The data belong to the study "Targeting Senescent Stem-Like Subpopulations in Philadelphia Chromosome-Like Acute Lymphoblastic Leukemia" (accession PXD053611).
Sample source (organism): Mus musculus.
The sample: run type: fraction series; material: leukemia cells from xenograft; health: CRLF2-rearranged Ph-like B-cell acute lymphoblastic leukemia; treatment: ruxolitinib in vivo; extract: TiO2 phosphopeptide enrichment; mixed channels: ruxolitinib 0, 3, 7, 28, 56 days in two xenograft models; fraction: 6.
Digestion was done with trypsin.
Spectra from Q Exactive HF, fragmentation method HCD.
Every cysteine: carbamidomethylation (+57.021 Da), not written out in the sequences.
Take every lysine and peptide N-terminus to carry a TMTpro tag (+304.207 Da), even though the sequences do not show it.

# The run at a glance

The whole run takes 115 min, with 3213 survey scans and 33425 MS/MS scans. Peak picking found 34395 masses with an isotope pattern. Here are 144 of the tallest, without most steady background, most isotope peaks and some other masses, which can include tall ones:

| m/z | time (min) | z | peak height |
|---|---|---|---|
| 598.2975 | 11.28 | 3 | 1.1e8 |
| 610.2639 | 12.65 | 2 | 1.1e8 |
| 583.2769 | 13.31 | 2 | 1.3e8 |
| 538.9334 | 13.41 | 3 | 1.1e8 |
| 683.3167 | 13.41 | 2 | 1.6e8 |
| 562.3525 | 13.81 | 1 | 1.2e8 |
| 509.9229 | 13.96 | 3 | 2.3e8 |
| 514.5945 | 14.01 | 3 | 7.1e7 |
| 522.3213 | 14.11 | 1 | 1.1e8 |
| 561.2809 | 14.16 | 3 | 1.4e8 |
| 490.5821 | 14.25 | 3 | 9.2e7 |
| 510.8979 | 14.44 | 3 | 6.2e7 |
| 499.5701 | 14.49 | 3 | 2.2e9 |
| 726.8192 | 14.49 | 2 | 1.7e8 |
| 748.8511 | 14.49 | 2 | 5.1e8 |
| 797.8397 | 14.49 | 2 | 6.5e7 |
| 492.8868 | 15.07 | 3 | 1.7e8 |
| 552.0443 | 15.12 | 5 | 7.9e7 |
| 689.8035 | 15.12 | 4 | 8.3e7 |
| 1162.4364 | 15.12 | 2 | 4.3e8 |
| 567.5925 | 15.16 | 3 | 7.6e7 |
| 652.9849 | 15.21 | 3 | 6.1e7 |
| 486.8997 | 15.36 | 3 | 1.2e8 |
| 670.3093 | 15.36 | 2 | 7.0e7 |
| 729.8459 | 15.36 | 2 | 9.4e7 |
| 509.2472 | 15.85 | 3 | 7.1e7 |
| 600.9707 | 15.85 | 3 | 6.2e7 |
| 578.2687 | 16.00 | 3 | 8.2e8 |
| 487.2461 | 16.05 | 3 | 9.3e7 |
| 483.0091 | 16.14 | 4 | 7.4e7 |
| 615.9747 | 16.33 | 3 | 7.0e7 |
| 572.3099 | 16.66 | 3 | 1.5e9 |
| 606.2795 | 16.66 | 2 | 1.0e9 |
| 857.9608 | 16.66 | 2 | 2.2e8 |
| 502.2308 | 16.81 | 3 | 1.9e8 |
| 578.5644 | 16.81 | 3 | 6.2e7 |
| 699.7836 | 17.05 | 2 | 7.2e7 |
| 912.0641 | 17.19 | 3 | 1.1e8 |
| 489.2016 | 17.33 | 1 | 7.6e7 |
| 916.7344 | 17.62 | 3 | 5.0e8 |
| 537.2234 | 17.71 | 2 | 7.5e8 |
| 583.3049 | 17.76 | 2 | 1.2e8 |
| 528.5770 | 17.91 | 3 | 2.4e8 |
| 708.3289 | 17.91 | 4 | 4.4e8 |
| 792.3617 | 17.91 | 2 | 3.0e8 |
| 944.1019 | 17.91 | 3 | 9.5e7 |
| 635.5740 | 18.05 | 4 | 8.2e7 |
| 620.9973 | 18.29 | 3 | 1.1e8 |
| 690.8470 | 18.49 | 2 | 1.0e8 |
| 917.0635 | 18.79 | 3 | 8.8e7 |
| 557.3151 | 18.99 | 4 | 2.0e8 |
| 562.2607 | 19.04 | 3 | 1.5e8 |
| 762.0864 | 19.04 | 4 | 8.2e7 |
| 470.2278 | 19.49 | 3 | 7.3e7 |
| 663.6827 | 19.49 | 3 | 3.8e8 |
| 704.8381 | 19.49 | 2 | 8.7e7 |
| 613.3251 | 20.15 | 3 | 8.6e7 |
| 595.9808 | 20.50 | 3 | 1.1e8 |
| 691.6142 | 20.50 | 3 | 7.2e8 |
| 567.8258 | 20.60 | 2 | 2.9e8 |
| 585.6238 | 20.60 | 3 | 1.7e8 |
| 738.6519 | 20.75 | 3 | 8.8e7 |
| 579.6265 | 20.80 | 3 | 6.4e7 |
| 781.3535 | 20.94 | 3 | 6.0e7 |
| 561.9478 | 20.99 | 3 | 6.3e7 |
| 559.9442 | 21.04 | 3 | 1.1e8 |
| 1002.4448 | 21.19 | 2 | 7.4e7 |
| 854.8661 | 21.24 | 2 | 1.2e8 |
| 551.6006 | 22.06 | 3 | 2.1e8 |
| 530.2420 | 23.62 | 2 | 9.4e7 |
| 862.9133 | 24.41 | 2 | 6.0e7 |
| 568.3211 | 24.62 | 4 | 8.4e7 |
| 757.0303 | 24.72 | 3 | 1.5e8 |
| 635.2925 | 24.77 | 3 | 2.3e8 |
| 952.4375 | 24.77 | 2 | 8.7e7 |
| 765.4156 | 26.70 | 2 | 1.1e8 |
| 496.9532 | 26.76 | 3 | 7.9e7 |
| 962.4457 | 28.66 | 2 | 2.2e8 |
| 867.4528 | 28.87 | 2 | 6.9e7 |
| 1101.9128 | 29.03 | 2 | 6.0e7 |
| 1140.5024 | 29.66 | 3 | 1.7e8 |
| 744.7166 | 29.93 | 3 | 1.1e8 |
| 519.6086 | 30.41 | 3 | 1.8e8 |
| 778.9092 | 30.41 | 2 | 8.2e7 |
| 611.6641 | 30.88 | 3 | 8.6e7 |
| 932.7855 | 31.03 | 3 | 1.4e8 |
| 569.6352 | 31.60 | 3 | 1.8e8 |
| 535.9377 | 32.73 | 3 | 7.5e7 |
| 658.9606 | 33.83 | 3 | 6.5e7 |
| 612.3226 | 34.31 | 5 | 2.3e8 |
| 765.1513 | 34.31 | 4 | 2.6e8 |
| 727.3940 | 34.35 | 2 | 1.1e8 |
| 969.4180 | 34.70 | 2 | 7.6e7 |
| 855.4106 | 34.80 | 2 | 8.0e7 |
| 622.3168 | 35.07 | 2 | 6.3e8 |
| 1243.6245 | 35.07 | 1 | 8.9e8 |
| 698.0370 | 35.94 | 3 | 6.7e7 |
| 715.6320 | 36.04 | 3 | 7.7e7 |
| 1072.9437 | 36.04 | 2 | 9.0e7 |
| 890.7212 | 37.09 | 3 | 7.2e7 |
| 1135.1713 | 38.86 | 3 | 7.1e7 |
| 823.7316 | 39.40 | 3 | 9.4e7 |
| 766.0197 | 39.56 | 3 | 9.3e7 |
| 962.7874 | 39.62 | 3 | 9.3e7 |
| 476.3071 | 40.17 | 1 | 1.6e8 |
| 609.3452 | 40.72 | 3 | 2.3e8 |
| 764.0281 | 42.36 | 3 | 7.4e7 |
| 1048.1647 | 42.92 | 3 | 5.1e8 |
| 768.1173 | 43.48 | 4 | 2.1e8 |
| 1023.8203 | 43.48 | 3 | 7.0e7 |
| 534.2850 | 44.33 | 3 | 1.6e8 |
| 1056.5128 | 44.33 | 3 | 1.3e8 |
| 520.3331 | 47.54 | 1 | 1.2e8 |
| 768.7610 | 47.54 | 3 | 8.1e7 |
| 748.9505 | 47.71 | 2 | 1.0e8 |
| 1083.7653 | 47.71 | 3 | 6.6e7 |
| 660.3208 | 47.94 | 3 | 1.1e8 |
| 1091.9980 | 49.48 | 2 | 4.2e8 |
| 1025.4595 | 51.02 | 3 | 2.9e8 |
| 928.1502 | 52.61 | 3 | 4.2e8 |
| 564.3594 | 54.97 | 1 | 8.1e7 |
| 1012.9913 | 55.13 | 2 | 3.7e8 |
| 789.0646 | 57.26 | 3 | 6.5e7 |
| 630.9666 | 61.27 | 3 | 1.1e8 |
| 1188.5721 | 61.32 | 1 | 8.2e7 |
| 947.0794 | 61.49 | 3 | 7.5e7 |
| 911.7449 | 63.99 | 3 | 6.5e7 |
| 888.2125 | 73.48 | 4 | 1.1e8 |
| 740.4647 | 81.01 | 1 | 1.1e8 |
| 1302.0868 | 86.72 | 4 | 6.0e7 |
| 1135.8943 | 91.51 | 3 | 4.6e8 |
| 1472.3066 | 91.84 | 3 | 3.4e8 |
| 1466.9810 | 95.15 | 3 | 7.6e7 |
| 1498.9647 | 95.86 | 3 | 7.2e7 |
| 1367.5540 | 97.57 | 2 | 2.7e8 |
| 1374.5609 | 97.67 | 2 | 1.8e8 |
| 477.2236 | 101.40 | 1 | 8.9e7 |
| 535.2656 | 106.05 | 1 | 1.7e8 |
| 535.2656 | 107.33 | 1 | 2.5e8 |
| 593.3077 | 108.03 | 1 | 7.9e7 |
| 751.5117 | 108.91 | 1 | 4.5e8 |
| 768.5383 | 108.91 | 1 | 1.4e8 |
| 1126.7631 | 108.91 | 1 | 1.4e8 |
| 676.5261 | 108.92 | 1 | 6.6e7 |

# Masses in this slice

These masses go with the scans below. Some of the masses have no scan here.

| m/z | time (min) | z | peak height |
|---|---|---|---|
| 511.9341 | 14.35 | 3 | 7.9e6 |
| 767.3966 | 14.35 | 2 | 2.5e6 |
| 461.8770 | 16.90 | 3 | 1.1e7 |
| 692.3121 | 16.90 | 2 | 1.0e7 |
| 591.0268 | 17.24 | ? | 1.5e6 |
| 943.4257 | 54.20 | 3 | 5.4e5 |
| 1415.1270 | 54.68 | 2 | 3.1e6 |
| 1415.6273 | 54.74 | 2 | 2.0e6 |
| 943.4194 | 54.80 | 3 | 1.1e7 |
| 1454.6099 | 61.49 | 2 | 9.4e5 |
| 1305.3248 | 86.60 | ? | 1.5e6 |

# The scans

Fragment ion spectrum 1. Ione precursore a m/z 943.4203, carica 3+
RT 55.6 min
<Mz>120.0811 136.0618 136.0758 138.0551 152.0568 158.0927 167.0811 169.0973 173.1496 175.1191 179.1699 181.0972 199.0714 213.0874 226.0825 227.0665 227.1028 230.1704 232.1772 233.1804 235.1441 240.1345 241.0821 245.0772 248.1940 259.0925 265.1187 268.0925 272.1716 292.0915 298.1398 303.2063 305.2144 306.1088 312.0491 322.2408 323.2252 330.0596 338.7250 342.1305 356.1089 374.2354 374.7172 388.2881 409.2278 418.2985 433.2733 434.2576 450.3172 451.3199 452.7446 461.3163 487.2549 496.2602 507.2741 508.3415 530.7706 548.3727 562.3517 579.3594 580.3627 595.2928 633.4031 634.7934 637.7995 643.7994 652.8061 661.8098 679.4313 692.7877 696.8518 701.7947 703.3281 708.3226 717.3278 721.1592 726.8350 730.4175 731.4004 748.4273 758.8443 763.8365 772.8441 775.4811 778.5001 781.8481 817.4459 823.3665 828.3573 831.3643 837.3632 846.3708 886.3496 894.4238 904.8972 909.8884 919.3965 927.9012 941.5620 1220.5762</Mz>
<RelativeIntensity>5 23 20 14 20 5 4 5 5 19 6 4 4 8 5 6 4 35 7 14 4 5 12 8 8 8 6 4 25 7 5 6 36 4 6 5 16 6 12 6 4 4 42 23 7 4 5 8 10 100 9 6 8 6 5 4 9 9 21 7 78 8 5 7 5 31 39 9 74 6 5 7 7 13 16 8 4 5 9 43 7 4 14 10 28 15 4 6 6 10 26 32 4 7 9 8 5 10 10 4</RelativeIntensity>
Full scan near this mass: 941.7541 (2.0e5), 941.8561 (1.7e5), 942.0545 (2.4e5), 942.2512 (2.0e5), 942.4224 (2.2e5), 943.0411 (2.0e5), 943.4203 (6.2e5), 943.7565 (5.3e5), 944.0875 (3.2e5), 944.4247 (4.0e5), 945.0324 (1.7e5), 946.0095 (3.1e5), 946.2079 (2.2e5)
Suggested sequence: RTADS(ph)SSS(ph)EDEEEYVVEK
P(correct): 0.65
Other contenders: RTADSS(ph)SS(ph)EDEEEYVVEK 0.10; RTADS(ph)SS(ph)SEDEEEYVVEK 0.10; RTADS(ph)SSSEDEEEY(ph)VVEK 0.05
The site of the modification is ambiguous.
Assignments (top candidate): y1+ 451.3199, y2+ 580.3627, y3+ 679.4313, y4+ 778.5001, y5+ 941.5620, b1+ 461.3163, b3+ 633.4031, b4+ 748.4273, b4++ 374.7172, y2-H2O+ 562.3517, y12-H2O++ 904.8972, b4-H2O+ 730.4175, b4-NH3+ 731.4004, b5-H3PO4+ 817.4459, b5-H3PO4++ 409.2278, b6-H3PO4++ 452.7446, b7-H3PO4++ 496.2602, b10-H3PO4++ 701.7947, imm. Y 136.0758, cleaved tag 305.2144

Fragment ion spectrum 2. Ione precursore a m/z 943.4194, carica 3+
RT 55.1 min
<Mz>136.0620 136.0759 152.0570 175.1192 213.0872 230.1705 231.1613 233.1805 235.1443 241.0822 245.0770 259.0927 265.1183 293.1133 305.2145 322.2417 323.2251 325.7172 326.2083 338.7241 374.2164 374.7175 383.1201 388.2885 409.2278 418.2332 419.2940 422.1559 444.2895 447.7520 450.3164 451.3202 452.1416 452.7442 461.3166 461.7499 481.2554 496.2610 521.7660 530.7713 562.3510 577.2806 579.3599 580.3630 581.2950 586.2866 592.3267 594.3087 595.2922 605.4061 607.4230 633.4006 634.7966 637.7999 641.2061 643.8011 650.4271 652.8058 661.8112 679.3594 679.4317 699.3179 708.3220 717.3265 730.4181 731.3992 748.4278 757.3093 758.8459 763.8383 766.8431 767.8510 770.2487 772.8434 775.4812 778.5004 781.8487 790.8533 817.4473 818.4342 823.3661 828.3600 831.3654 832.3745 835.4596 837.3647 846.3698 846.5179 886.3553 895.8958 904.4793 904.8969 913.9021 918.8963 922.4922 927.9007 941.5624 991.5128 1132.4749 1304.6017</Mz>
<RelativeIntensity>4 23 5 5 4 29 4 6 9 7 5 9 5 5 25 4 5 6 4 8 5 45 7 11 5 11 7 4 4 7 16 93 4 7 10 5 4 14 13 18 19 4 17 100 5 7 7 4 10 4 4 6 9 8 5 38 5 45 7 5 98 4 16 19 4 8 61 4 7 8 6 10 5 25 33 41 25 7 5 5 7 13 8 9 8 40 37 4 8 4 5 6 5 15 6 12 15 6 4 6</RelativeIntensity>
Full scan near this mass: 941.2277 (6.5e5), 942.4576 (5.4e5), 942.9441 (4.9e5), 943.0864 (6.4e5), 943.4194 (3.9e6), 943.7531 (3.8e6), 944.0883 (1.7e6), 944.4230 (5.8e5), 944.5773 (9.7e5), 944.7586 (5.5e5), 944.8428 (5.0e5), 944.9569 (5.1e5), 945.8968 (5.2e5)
Suggested sequence: RTADSSS(ph)SEDEEEY(ph)VVEK
P(correct): 0.60
Other contenders: RTADSSS(ph)S(ph)EDEEEYVVEK 0.25; RTADSS(ph)SSEDEEEY(ph)VVEK 0.05
The site of the modification is ambiguous.
Assignments (top candidate): y1+ 451.3202, y2+ 580.3630, y3+ 679.4317, y4+ 778.5004, b1+ 461.3166, b1++ 231.1613, b3+ 633.4006, b4+ 748.4278, b4++ 374.7175, b5+ 835.4596, b5++ 418.2332, b6+ 922.4922, b6++ 461.7499, y2-H2O+ 562.3510, y12-H3PO4++ 904.8969, b4-H2O+ 730.4181, b4-NH3+ 731.3992, b5-H2O+ 817.4473, b5-NH3+ 818.4342, b5-H2O++ 409.2278, b6-H2O+ 904.4793, b6-H2O++ 452.7442, b7-H3PO4+ 991.5128, b7-H3PO4++ 496.2610, b10-H3PO4++ 661.8112, b12-H3PO4++ 790.8533, a3+ 605.4061, internal EE-H2O 241.0822, internal ED 245.0770, internal EE 259.0927, imm. Y 136.0759, cleaved tag 305.2145

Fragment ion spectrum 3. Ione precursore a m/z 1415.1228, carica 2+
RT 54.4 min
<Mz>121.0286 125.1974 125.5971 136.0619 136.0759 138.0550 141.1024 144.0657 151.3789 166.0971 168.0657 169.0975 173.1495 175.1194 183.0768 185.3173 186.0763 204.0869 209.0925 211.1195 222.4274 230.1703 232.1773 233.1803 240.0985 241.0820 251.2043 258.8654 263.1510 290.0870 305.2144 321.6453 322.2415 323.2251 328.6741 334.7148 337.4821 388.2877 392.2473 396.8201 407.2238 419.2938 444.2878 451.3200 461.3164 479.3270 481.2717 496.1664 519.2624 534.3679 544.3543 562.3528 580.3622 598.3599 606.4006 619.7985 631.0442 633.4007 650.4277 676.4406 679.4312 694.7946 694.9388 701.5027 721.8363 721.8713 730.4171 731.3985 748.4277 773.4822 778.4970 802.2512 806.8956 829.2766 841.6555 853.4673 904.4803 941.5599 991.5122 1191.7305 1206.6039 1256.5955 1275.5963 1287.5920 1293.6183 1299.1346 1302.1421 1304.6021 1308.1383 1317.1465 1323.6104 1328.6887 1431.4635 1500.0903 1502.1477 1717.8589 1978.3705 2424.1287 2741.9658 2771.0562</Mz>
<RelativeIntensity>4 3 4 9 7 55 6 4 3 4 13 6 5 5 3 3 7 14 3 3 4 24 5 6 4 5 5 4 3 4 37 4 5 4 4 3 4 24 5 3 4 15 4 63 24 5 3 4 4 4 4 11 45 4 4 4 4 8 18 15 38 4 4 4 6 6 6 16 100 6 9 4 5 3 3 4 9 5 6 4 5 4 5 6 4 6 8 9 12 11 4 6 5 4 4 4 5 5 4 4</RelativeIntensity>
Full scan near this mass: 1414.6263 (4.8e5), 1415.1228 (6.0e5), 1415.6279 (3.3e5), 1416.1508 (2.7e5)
Suggested sequence: RTADSS(ph)SS(ph)EDEEEYVVEK with an M+1 precursor
P(correct): 0.40
Other contenders: RTADSSS(ph)S(ph)EDEEEYVVEK with an M+1 precursor 0.30; RTADS(ph)SSS(ph)EDEEEYVVEK with an M+1 precursor 0.20
The site of the modification is ambiguous.
Assignments (top candidate): y1+ 451.3200, y2+ 580.3622, y3+ 679.4312, y4+ 778.4970, y5+ 941.5599, y8+ 1328.6887, b1+ 461.3164, b3+ 633.4007, b4+ 748.4277, y2-H2O+ 562.3528, b2-H2O+ 544.3543, b4-H2O+ 730.4171, b4-NH3+ 731.3985, b6-H3PO4+ 904.4803, b7-H3PO4+ 991.5122, a2+ 534.3679, imm. Y 136.0759, cleaved tag 305.2144

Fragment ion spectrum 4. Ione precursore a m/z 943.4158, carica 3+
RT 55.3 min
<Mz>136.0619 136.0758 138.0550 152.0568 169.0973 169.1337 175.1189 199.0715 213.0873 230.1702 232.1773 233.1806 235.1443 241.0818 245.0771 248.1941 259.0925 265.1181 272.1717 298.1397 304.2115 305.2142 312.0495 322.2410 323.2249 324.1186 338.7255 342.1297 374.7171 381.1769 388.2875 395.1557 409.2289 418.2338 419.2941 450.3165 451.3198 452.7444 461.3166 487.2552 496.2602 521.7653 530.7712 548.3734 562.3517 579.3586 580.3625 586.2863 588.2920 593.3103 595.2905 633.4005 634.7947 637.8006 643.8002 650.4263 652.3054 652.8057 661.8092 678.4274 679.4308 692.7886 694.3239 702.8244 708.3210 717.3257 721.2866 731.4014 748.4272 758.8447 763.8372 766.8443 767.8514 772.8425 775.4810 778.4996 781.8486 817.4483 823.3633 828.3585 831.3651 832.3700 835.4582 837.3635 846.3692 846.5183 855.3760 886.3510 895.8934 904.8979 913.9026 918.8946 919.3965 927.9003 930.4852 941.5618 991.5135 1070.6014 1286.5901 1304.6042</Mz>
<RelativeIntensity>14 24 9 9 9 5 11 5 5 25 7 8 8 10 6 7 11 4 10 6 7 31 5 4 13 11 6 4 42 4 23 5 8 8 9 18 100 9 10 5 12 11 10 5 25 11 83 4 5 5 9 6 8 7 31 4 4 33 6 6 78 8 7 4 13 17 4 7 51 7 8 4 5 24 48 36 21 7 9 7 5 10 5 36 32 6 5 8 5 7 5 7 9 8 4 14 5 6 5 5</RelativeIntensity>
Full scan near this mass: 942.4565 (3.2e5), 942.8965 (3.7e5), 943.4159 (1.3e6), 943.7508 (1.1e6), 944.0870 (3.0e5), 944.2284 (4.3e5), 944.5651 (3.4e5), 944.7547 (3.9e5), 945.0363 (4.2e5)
Suggested sequence: RTADSS(ph)SS(ph)EDEEEYVVEK
P(correct): 0.60
Other contenders: RTADSS(ph)SSEDEEEY(ph)VVEK 0.15; RTADSSS(ph)S(ph)EDEEEYVVEK 0.15; RTADS(ph)SSS(ph)EDEEEYVVEK 0.05
The site of the modification is ambiguous.
Assignments (top candidate): y1+ 451.3198, y2+ 580.3625, y3+ 679.4308, y4+ 778.4996, y5+ 941.5618, y6+ 1070.6014, y12++ 913.9026, b1+ 461.3166, b3+ 633.4005, b4+ 748.4272, b4++ 374.7171, b5+ 835.4582, b5++ 418.2338, y2-H2O+ 562.3517, y12-H2O++ 904.8979, b4-NH3+ 731.4014, b5-H2O+ 817.4483, b5-H2O++ 409.2289, b6-H3PO4++ 452.7444, b7-H3PO4+ 991.5135, b7-H3PO4++ 496.2602, internal EE-H2O 241.0818, internal ED 245.0771, internal EE 259.0925, imm. Y 136.0758, cleaved tag 305.2142

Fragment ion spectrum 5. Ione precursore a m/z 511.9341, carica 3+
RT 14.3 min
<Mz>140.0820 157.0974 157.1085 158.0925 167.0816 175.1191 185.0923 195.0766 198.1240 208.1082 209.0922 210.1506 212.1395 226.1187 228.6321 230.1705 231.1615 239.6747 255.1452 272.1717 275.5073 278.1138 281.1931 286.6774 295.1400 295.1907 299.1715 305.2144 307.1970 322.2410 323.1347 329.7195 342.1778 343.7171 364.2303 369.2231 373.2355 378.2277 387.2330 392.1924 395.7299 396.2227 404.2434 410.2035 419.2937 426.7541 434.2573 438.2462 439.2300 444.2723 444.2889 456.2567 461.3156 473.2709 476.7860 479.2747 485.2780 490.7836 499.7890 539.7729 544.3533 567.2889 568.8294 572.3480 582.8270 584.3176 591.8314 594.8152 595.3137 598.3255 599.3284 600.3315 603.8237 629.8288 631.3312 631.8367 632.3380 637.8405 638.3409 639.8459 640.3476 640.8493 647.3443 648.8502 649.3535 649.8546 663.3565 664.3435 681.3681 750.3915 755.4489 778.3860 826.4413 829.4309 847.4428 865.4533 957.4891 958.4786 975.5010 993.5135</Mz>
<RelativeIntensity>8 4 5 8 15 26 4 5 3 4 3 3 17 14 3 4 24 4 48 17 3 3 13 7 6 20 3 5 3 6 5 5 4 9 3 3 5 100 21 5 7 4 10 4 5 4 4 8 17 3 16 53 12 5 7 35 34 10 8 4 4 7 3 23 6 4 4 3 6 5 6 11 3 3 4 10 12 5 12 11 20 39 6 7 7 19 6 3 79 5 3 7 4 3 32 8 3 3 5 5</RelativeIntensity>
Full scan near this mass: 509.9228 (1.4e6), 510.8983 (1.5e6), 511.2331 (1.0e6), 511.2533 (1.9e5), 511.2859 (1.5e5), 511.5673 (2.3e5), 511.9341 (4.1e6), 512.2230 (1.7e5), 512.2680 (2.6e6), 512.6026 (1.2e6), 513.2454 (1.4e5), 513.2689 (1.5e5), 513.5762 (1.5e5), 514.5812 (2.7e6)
Suggested sequence: RQPS(ph)PQPSPR
P(correct): 0.99
Assignments: y1+ 175.1191, y2+ 272.1717, y4+ 456.2567, y4++ 228.6321, y5+ 584.3176, y6+ 681.3681, b1+ 461.3156, b1++ 231.1615, b2++ 295.1907, b3++ 343.7171, b6++ 539.7729, y1-H2O+ 157.1085, y1-NH3+ 158.0925, y2-NH3+ 255.1452, y3-NH3+ 342.1778, y4-H2O+ 438.2462, y4-NH3+ 439.2300, y5-NH3+ 567.2889, y6-H2O+ 663.3565, y6-NH3+ 664.3435, y7-H3PO4+ 750.3915, y8-H3PO4+ 847.4428, y9-H3PO4+ 975.5010, b2-NH3+ 572.3480, b2-NH3++ 286.6774, b4-H3PO4+ 755.4489, b4-H3PO4++ 378.2277, b5-H3PO4++ 426.7541, b6-H3PO4++ 490.7836, b8-H3PO4++ 582.8270, parent-H3PO4+++ 479.2747, internal PS-CO 157.0974, internal PS-H2O 167.0816, internal PS 185.0923, internal QP-CO 198.1240, internal QP 226.1187, internal PQPS 410.2035, cleaved tag 305.2144

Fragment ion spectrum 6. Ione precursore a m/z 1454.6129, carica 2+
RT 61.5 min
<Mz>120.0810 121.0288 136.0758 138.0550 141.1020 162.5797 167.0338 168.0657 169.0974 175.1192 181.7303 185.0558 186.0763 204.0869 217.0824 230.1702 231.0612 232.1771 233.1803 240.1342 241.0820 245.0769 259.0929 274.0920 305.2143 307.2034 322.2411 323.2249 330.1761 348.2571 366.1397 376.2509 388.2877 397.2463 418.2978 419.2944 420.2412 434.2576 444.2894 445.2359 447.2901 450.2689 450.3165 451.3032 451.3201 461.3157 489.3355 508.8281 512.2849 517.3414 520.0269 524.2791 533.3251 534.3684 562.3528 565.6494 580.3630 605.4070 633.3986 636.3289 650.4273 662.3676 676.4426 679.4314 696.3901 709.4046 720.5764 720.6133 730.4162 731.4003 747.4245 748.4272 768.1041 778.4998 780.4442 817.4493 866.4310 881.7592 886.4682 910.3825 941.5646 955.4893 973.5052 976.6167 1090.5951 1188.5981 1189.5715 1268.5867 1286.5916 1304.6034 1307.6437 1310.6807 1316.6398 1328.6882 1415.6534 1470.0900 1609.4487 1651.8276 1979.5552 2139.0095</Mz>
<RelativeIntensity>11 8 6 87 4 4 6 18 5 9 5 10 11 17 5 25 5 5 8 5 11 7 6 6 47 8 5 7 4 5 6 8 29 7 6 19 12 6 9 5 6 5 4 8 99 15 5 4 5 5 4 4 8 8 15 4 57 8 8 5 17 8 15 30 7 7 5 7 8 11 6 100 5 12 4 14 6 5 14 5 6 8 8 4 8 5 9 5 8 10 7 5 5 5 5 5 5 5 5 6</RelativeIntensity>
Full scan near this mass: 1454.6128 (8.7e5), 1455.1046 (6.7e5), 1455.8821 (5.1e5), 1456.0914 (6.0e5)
Suggested sequence: RTADS(ph)S(ph)S(ph)SEDEEEYVVEK
P(correct): 0.25
Other contenders: RTADS(ph)S(ph)SS(ph)EDEEEYVVEK 0.25; RTADS(ph)SS(ph)S(ph)EDEEEYVVEK 0.25; RTADSS(ph)S(ph)S(ph)EDEEEYVVEK 0.20
The site of the modification is ambiguous.
Assignments (top candidate): y1+ 451.3201, y2+ 580.3630, y3+ 679.4314, y4+ 778.4998, y5+ 941.5646, y8+ 1328.6882, b1+ 461.3157, b3+ 633.3986, b4+ 748.4272, y2-H2O+ 562.3528, y8-H2O+ 1310.6807, b4-H2O+ 730.4162, b4-NH3+ 731.4003, b5-H3PO4+ 817.4493, a2+ 534.3684, a3+ 605.4070, imm. Y 136.0758, cleaved tag 305.2143

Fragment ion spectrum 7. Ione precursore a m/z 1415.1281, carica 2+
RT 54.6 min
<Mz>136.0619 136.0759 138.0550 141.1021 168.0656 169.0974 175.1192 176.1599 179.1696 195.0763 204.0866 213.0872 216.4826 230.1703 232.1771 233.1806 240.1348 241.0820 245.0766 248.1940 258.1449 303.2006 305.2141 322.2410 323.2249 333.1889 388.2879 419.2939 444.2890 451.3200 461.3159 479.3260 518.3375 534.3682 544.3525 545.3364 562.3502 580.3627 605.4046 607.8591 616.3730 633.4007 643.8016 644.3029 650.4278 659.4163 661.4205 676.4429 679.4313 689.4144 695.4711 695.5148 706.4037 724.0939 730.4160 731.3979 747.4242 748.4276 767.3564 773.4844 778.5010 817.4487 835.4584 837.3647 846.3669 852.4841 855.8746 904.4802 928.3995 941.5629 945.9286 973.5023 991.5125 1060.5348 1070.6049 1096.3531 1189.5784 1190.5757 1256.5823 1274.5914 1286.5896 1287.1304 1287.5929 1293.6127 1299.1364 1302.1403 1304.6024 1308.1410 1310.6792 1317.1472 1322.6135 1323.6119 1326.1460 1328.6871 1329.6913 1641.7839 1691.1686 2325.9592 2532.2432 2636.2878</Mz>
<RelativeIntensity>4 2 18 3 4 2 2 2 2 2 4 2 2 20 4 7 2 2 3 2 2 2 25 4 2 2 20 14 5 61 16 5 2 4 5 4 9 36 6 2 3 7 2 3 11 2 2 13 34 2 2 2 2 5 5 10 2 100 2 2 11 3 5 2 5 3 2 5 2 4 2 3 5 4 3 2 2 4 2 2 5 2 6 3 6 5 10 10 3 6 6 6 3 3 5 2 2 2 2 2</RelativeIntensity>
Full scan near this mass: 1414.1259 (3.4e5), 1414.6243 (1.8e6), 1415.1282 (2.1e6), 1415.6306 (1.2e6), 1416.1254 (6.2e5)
Suggested sequence: RTADSS(ph)SS(ph)EDEEEYVVEK with an M+1 precursor
P(correct): 0.55
Other contenders: RTADSSS(ph)S(ph)EDEEEYVVEK with an M+1 precursor 0.40
The site of the modification is ambiguous.
Assignments (top candidate): y1+ 451.3200, y2+ 580.3627, y3+ 679.4313, y4+ 778.5010, y5+ 941.5629, y6+ 1070.6049, y8+ 1328.6871, b1+ 461.3159, b3+ 633.4007, b4+ 748.4276, b5+ 835.4584, y2-H2O+ 562.3502, y3-H2O+ 661.4205, y8-H2O+ 1310.6792, y11-H3PO4+ 1641.7839, b2-H2O+ 544.3525, b2-NH3+ 545.3364, b3-NH3+ 616.3730, b4-H2O+ 730.4160, b4-NH3+ 731.3979, b5-H2O+ 817.4487, b6-H3PO4+ 904.4802, b7-H3PO4+ 991.5125, a2+ 534.3682, a3+ 605.4046, internal ED 245.0766, imm. Y 136.0759, cleaved tag 305.2141, y8+ M+1 1329.6913

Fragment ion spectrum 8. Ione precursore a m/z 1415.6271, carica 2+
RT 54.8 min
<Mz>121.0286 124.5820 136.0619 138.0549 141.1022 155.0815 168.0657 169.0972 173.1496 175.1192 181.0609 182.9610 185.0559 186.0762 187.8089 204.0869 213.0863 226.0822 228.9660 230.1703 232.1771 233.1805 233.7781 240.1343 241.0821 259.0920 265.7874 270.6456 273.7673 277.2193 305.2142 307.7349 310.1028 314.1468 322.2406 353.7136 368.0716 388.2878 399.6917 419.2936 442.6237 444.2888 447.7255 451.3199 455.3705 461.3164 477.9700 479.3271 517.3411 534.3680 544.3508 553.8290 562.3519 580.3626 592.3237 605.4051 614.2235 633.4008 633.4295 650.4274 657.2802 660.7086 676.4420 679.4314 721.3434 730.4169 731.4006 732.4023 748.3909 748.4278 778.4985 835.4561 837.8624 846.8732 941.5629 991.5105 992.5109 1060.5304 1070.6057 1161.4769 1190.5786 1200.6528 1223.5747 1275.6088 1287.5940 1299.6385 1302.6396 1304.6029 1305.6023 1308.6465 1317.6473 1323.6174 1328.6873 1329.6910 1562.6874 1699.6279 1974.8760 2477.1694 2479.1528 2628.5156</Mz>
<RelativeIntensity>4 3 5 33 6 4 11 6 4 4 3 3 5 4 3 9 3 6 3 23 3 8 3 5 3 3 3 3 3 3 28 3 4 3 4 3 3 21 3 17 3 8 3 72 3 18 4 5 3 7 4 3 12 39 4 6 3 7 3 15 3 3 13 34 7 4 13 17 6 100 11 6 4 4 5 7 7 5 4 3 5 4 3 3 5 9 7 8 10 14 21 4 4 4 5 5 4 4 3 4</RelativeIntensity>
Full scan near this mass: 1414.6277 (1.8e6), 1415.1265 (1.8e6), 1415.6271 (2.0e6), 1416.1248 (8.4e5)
Suggested sequence: RTADSSS(ph)S(ph)EDEEEYVVEK with an M+2 precursor
P(correct): 0.50
Other contenders: RTADSS(ph)SS(ph)EDEEEYVVEK with an M+2 precursor 0.40
The site of the modification is ambiguous.
Assignments (top candidate): y1+ 451.3199, y2+ 580.3626, y3+ 679.4314, y4+ 778.4985, y5+ 941.5629, y6+ 1070.6057, y8+ 1328.6873, b1+ 461.3164, b3+ 633.4008, b4+ 748.4278, b5+ 835.4561, y2-H2O+ 562.3519, b2-H2O+ 544.3508, b4-H2O+ 730.4169, b4-NH3+ 731.4006, b7-H3PO4+ 991.5105, a2+ 534.3680, a3+ 605.4051, internal EE-H2O 241.0821, internal EE 259.0920, cleaved tag 305.2142, b4-NH3+ M+1 732.4023, b7-H3PO4+ M+1 992.5109, y8+ M+1 1329.6910

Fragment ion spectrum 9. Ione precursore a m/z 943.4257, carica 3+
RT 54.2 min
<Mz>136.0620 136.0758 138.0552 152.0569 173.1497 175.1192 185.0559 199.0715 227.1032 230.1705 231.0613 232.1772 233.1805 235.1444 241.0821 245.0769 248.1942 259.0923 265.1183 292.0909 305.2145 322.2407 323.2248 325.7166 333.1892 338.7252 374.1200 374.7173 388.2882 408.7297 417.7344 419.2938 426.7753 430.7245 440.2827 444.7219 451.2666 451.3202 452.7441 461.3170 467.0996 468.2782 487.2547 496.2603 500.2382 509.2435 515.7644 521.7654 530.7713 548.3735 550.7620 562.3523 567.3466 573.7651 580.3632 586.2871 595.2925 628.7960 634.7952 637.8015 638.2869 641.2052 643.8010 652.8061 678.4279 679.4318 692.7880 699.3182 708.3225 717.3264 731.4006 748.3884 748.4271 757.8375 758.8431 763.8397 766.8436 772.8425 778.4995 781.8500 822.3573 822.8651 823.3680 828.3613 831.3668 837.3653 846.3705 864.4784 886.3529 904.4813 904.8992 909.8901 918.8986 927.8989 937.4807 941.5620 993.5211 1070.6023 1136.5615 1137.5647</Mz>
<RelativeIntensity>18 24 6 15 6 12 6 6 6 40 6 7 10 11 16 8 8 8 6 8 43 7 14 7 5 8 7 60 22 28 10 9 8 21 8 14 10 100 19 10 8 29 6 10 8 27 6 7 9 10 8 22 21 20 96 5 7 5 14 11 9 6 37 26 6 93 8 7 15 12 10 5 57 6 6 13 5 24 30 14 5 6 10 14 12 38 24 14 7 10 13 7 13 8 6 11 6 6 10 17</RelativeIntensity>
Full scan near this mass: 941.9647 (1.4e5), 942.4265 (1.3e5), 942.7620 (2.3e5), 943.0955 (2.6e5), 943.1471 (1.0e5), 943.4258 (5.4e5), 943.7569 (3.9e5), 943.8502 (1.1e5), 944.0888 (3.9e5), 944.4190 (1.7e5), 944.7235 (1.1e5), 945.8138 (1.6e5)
Suggested sequence: RTADSS(ph)SS(ph)EDEEEYVVEK
P(correct): 0.60
Other contenders: RTADSS(ph)S(ph)SEDEEEYVVEK 0.10; RTADS(ph)SSS(ph)EDEEEYVVEK 0.10
The site of the modification is ambiguous.
Assignments (top candidate): y1+ 451.3202, y2+ 580.3632, y3+ 679.4318, y4+ 778.4995, y5+ 941.5620, y6+ 1070.6023, b1+ 461.3170, b4+ 748.4271, b4++ 374.7173, y2-H2O+ 562.3523, y12-H2O++ 904.8992, b4-NH3+ 731.4006, b6-H3PO4+ 904.4813, b6-H3PO4++ 452.7441, b7-H3PO4++ 496.2603, internal EDE 374.1200, imm. Y 136.0758, cleaved tag 305.2145

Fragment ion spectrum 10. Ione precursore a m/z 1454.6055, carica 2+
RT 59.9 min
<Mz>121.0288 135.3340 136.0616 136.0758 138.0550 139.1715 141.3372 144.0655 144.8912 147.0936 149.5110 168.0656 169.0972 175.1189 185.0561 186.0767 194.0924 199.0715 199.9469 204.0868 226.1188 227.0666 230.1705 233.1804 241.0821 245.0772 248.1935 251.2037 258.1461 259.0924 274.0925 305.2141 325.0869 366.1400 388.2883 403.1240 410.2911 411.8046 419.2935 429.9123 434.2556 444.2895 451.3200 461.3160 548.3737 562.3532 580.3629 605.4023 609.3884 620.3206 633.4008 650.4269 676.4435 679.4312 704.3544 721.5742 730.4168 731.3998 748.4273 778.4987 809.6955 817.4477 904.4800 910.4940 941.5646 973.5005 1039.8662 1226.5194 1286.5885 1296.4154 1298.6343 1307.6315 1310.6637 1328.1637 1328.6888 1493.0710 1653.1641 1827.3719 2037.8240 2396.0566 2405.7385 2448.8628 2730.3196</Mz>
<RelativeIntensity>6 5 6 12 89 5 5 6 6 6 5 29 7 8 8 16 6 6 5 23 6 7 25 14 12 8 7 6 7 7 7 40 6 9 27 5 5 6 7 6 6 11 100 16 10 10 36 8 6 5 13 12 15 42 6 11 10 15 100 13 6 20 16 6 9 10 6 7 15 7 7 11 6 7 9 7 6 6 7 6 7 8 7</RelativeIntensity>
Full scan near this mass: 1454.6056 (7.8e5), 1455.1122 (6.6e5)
Suggested sequence: RTADSS(ph)S(ph)S(ph)EDEEEYVVEK
P(correct): 0.55
Other contenders: RTADS(ph)SS(ph)S(ph)EDEEEYVVEK 0.30
The site of the modification is ambiguous.
Assignments (top candidate): y1+ 451.3200, y2+ 580.3629, y3+ 679.4312, y4+ 778.4987, y5+ 941.5646, y8+ 1328.6888, b1+ 461.3160, b3+ 633.4008, b4+ 748.4273, y2-H2O+ 562.3532, b4-H2O+ 730.4168, b4-NH3+ 731.3998, b5-H2O+ 817.4477, b6-H3PO4+ 904.4800, a3+ 605.4023, imm. Y 136.0758, cleaved tag 305.2141

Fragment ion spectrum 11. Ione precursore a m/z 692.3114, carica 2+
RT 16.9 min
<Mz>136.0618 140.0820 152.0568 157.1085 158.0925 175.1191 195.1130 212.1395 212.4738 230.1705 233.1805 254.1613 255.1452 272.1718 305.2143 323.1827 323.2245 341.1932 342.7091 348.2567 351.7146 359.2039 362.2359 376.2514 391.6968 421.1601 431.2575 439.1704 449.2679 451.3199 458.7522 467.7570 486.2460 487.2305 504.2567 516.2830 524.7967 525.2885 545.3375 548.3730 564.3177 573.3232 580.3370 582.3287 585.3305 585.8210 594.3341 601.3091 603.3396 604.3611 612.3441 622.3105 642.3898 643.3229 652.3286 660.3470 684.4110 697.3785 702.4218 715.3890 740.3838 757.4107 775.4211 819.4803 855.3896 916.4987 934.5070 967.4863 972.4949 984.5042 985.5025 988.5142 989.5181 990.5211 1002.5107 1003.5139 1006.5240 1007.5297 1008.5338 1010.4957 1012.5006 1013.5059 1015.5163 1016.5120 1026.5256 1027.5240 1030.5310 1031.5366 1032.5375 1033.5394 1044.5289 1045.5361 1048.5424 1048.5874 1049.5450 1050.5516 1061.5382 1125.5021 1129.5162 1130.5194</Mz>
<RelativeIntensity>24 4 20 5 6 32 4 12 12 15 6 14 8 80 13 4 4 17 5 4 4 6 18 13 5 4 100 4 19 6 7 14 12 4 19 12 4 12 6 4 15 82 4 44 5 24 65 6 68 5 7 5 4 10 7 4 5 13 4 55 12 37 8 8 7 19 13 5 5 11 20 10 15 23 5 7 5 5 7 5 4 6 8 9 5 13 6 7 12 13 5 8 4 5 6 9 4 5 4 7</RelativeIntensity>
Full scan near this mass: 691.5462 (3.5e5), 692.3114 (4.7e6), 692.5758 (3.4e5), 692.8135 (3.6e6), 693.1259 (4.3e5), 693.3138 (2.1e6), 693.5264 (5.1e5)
Suggested sequence: GS(ph)PRYS(ph)PR
P(correct): 0.98
Assignments: y1+ 175.1191, y2+ 272.1718, y3+ 439.1704, y6+ 855.3896, b1+ 362.2359, b4++ 391.6968, y1-H2O+ 157.1085, y1-NH3+ 158.0925, y2-H2O+ 254.1613, y2-NH3+ 255.1452, y3-H3PO4+ 341.1932, y3-H2O+ 421.1601, y4-H3PO4+ 504.2567, y6-H3PO4+ 757.4107, b2-H3PO4+ 431.2575, b4-H3PO4+ 684.4110, b4-H3PO4++ 342.7091, parent-H3PO4++ 643.3229, cleaved tag 305.2143

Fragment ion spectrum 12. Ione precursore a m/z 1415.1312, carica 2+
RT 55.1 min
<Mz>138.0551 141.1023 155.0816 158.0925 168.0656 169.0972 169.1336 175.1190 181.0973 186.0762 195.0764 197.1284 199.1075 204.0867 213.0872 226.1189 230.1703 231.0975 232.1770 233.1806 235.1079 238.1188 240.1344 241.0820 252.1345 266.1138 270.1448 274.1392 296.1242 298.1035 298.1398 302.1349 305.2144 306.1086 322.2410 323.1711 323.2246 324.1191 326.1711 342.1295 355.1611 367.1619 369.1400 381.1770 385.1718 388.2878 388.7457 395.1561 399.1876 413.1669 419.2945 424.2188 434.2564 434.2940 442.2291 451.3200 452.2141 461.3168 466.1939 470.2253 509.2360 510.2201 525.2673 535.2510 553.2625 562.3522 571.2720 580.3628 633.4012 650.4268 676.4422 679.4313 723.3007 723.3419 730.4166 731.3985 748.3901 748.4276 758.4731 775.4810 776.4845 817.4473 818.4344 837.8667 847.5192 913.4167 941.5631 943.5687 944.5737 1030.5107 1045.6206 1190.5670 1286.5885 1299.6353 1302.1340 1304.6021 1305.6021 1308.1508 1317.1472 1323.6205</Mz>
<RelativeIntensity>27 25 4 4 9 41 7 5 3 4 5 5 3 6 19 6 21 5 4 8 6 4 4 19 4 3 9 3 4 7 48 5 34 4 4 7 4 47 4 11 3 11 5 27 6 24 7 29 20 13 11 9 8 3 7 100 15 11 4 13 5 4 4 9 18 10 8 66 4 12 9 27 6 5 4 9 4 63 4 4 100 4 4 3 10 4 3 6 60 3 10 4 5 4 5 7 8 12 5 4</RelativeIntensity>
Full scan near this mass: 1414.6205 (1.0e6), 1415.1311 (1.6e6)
Suggested sequence: RTADSS(ph)S(ph)SEDEEEYVVEK with an M+1 precursor
P(correct): 0.25
Other contenders: RTADSS(ph)SS(ph)EDEEEYVVEK with an M+1 precursor 0.25; RTADSSS(ph)S(ph)EDEEEYVVEK with an M+1 precursor 0.25; RTADS(ph)S(ph)SSEDEEEYVVEK with an M+1 precursor 0.05
The site of the modification is ambiguous.
Assignments (top candidate): y1+ 451.3200, y2+ 580.3628, y3+ 679.4313, y5+ 941.5631, b1+ 461.3168, b3+ 633.4012, b4+ 748.4276, y1-NH3+ 434.2940, y2-H2O+ 562.3522, b4-H2O+ 730.4166, b4-NH3+ 731.3985, b5-H2O+ 817.4473, b5-NH3+ 818.4344, cleaved tag 305.2144

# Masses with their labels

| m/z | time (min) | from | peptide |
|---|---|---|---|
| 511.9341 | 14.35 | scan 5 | RQPS(ph)PQPSPR |
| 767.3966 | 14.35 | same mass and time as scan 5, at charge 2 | RQPS(ph)PQPSPR |
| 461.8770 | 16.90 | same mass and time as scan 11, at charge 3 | GS(ph)PRYS(ph)PR |
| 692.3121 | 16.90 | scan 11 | GS(ph)PRYS(ph)PR |
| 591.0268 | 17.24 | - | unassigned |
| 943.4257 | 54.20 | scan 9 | RTADSS(ph)SS(ph)EDEEEYVVEK (site uncertain) |
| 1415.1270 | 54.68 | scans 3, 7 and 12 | RTADSS(ph)SS(ph)EDEEEYVVEK with an M+1 precursor (site uncertain) |
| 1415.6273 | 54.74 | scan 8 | RTADSSS(ph)S(ph)EDEEEYVVEK with an M+2 precursor (site uncertain) |
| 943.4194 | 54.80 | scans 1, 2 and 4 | RTADS(ph)SSS(ph)EDEEEYVVEK (site uncertain) |
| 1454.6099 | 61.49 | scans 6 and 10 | RTADSS(ph)S(ph)S(ph)EDEEEYVVEK (site uncertain) |
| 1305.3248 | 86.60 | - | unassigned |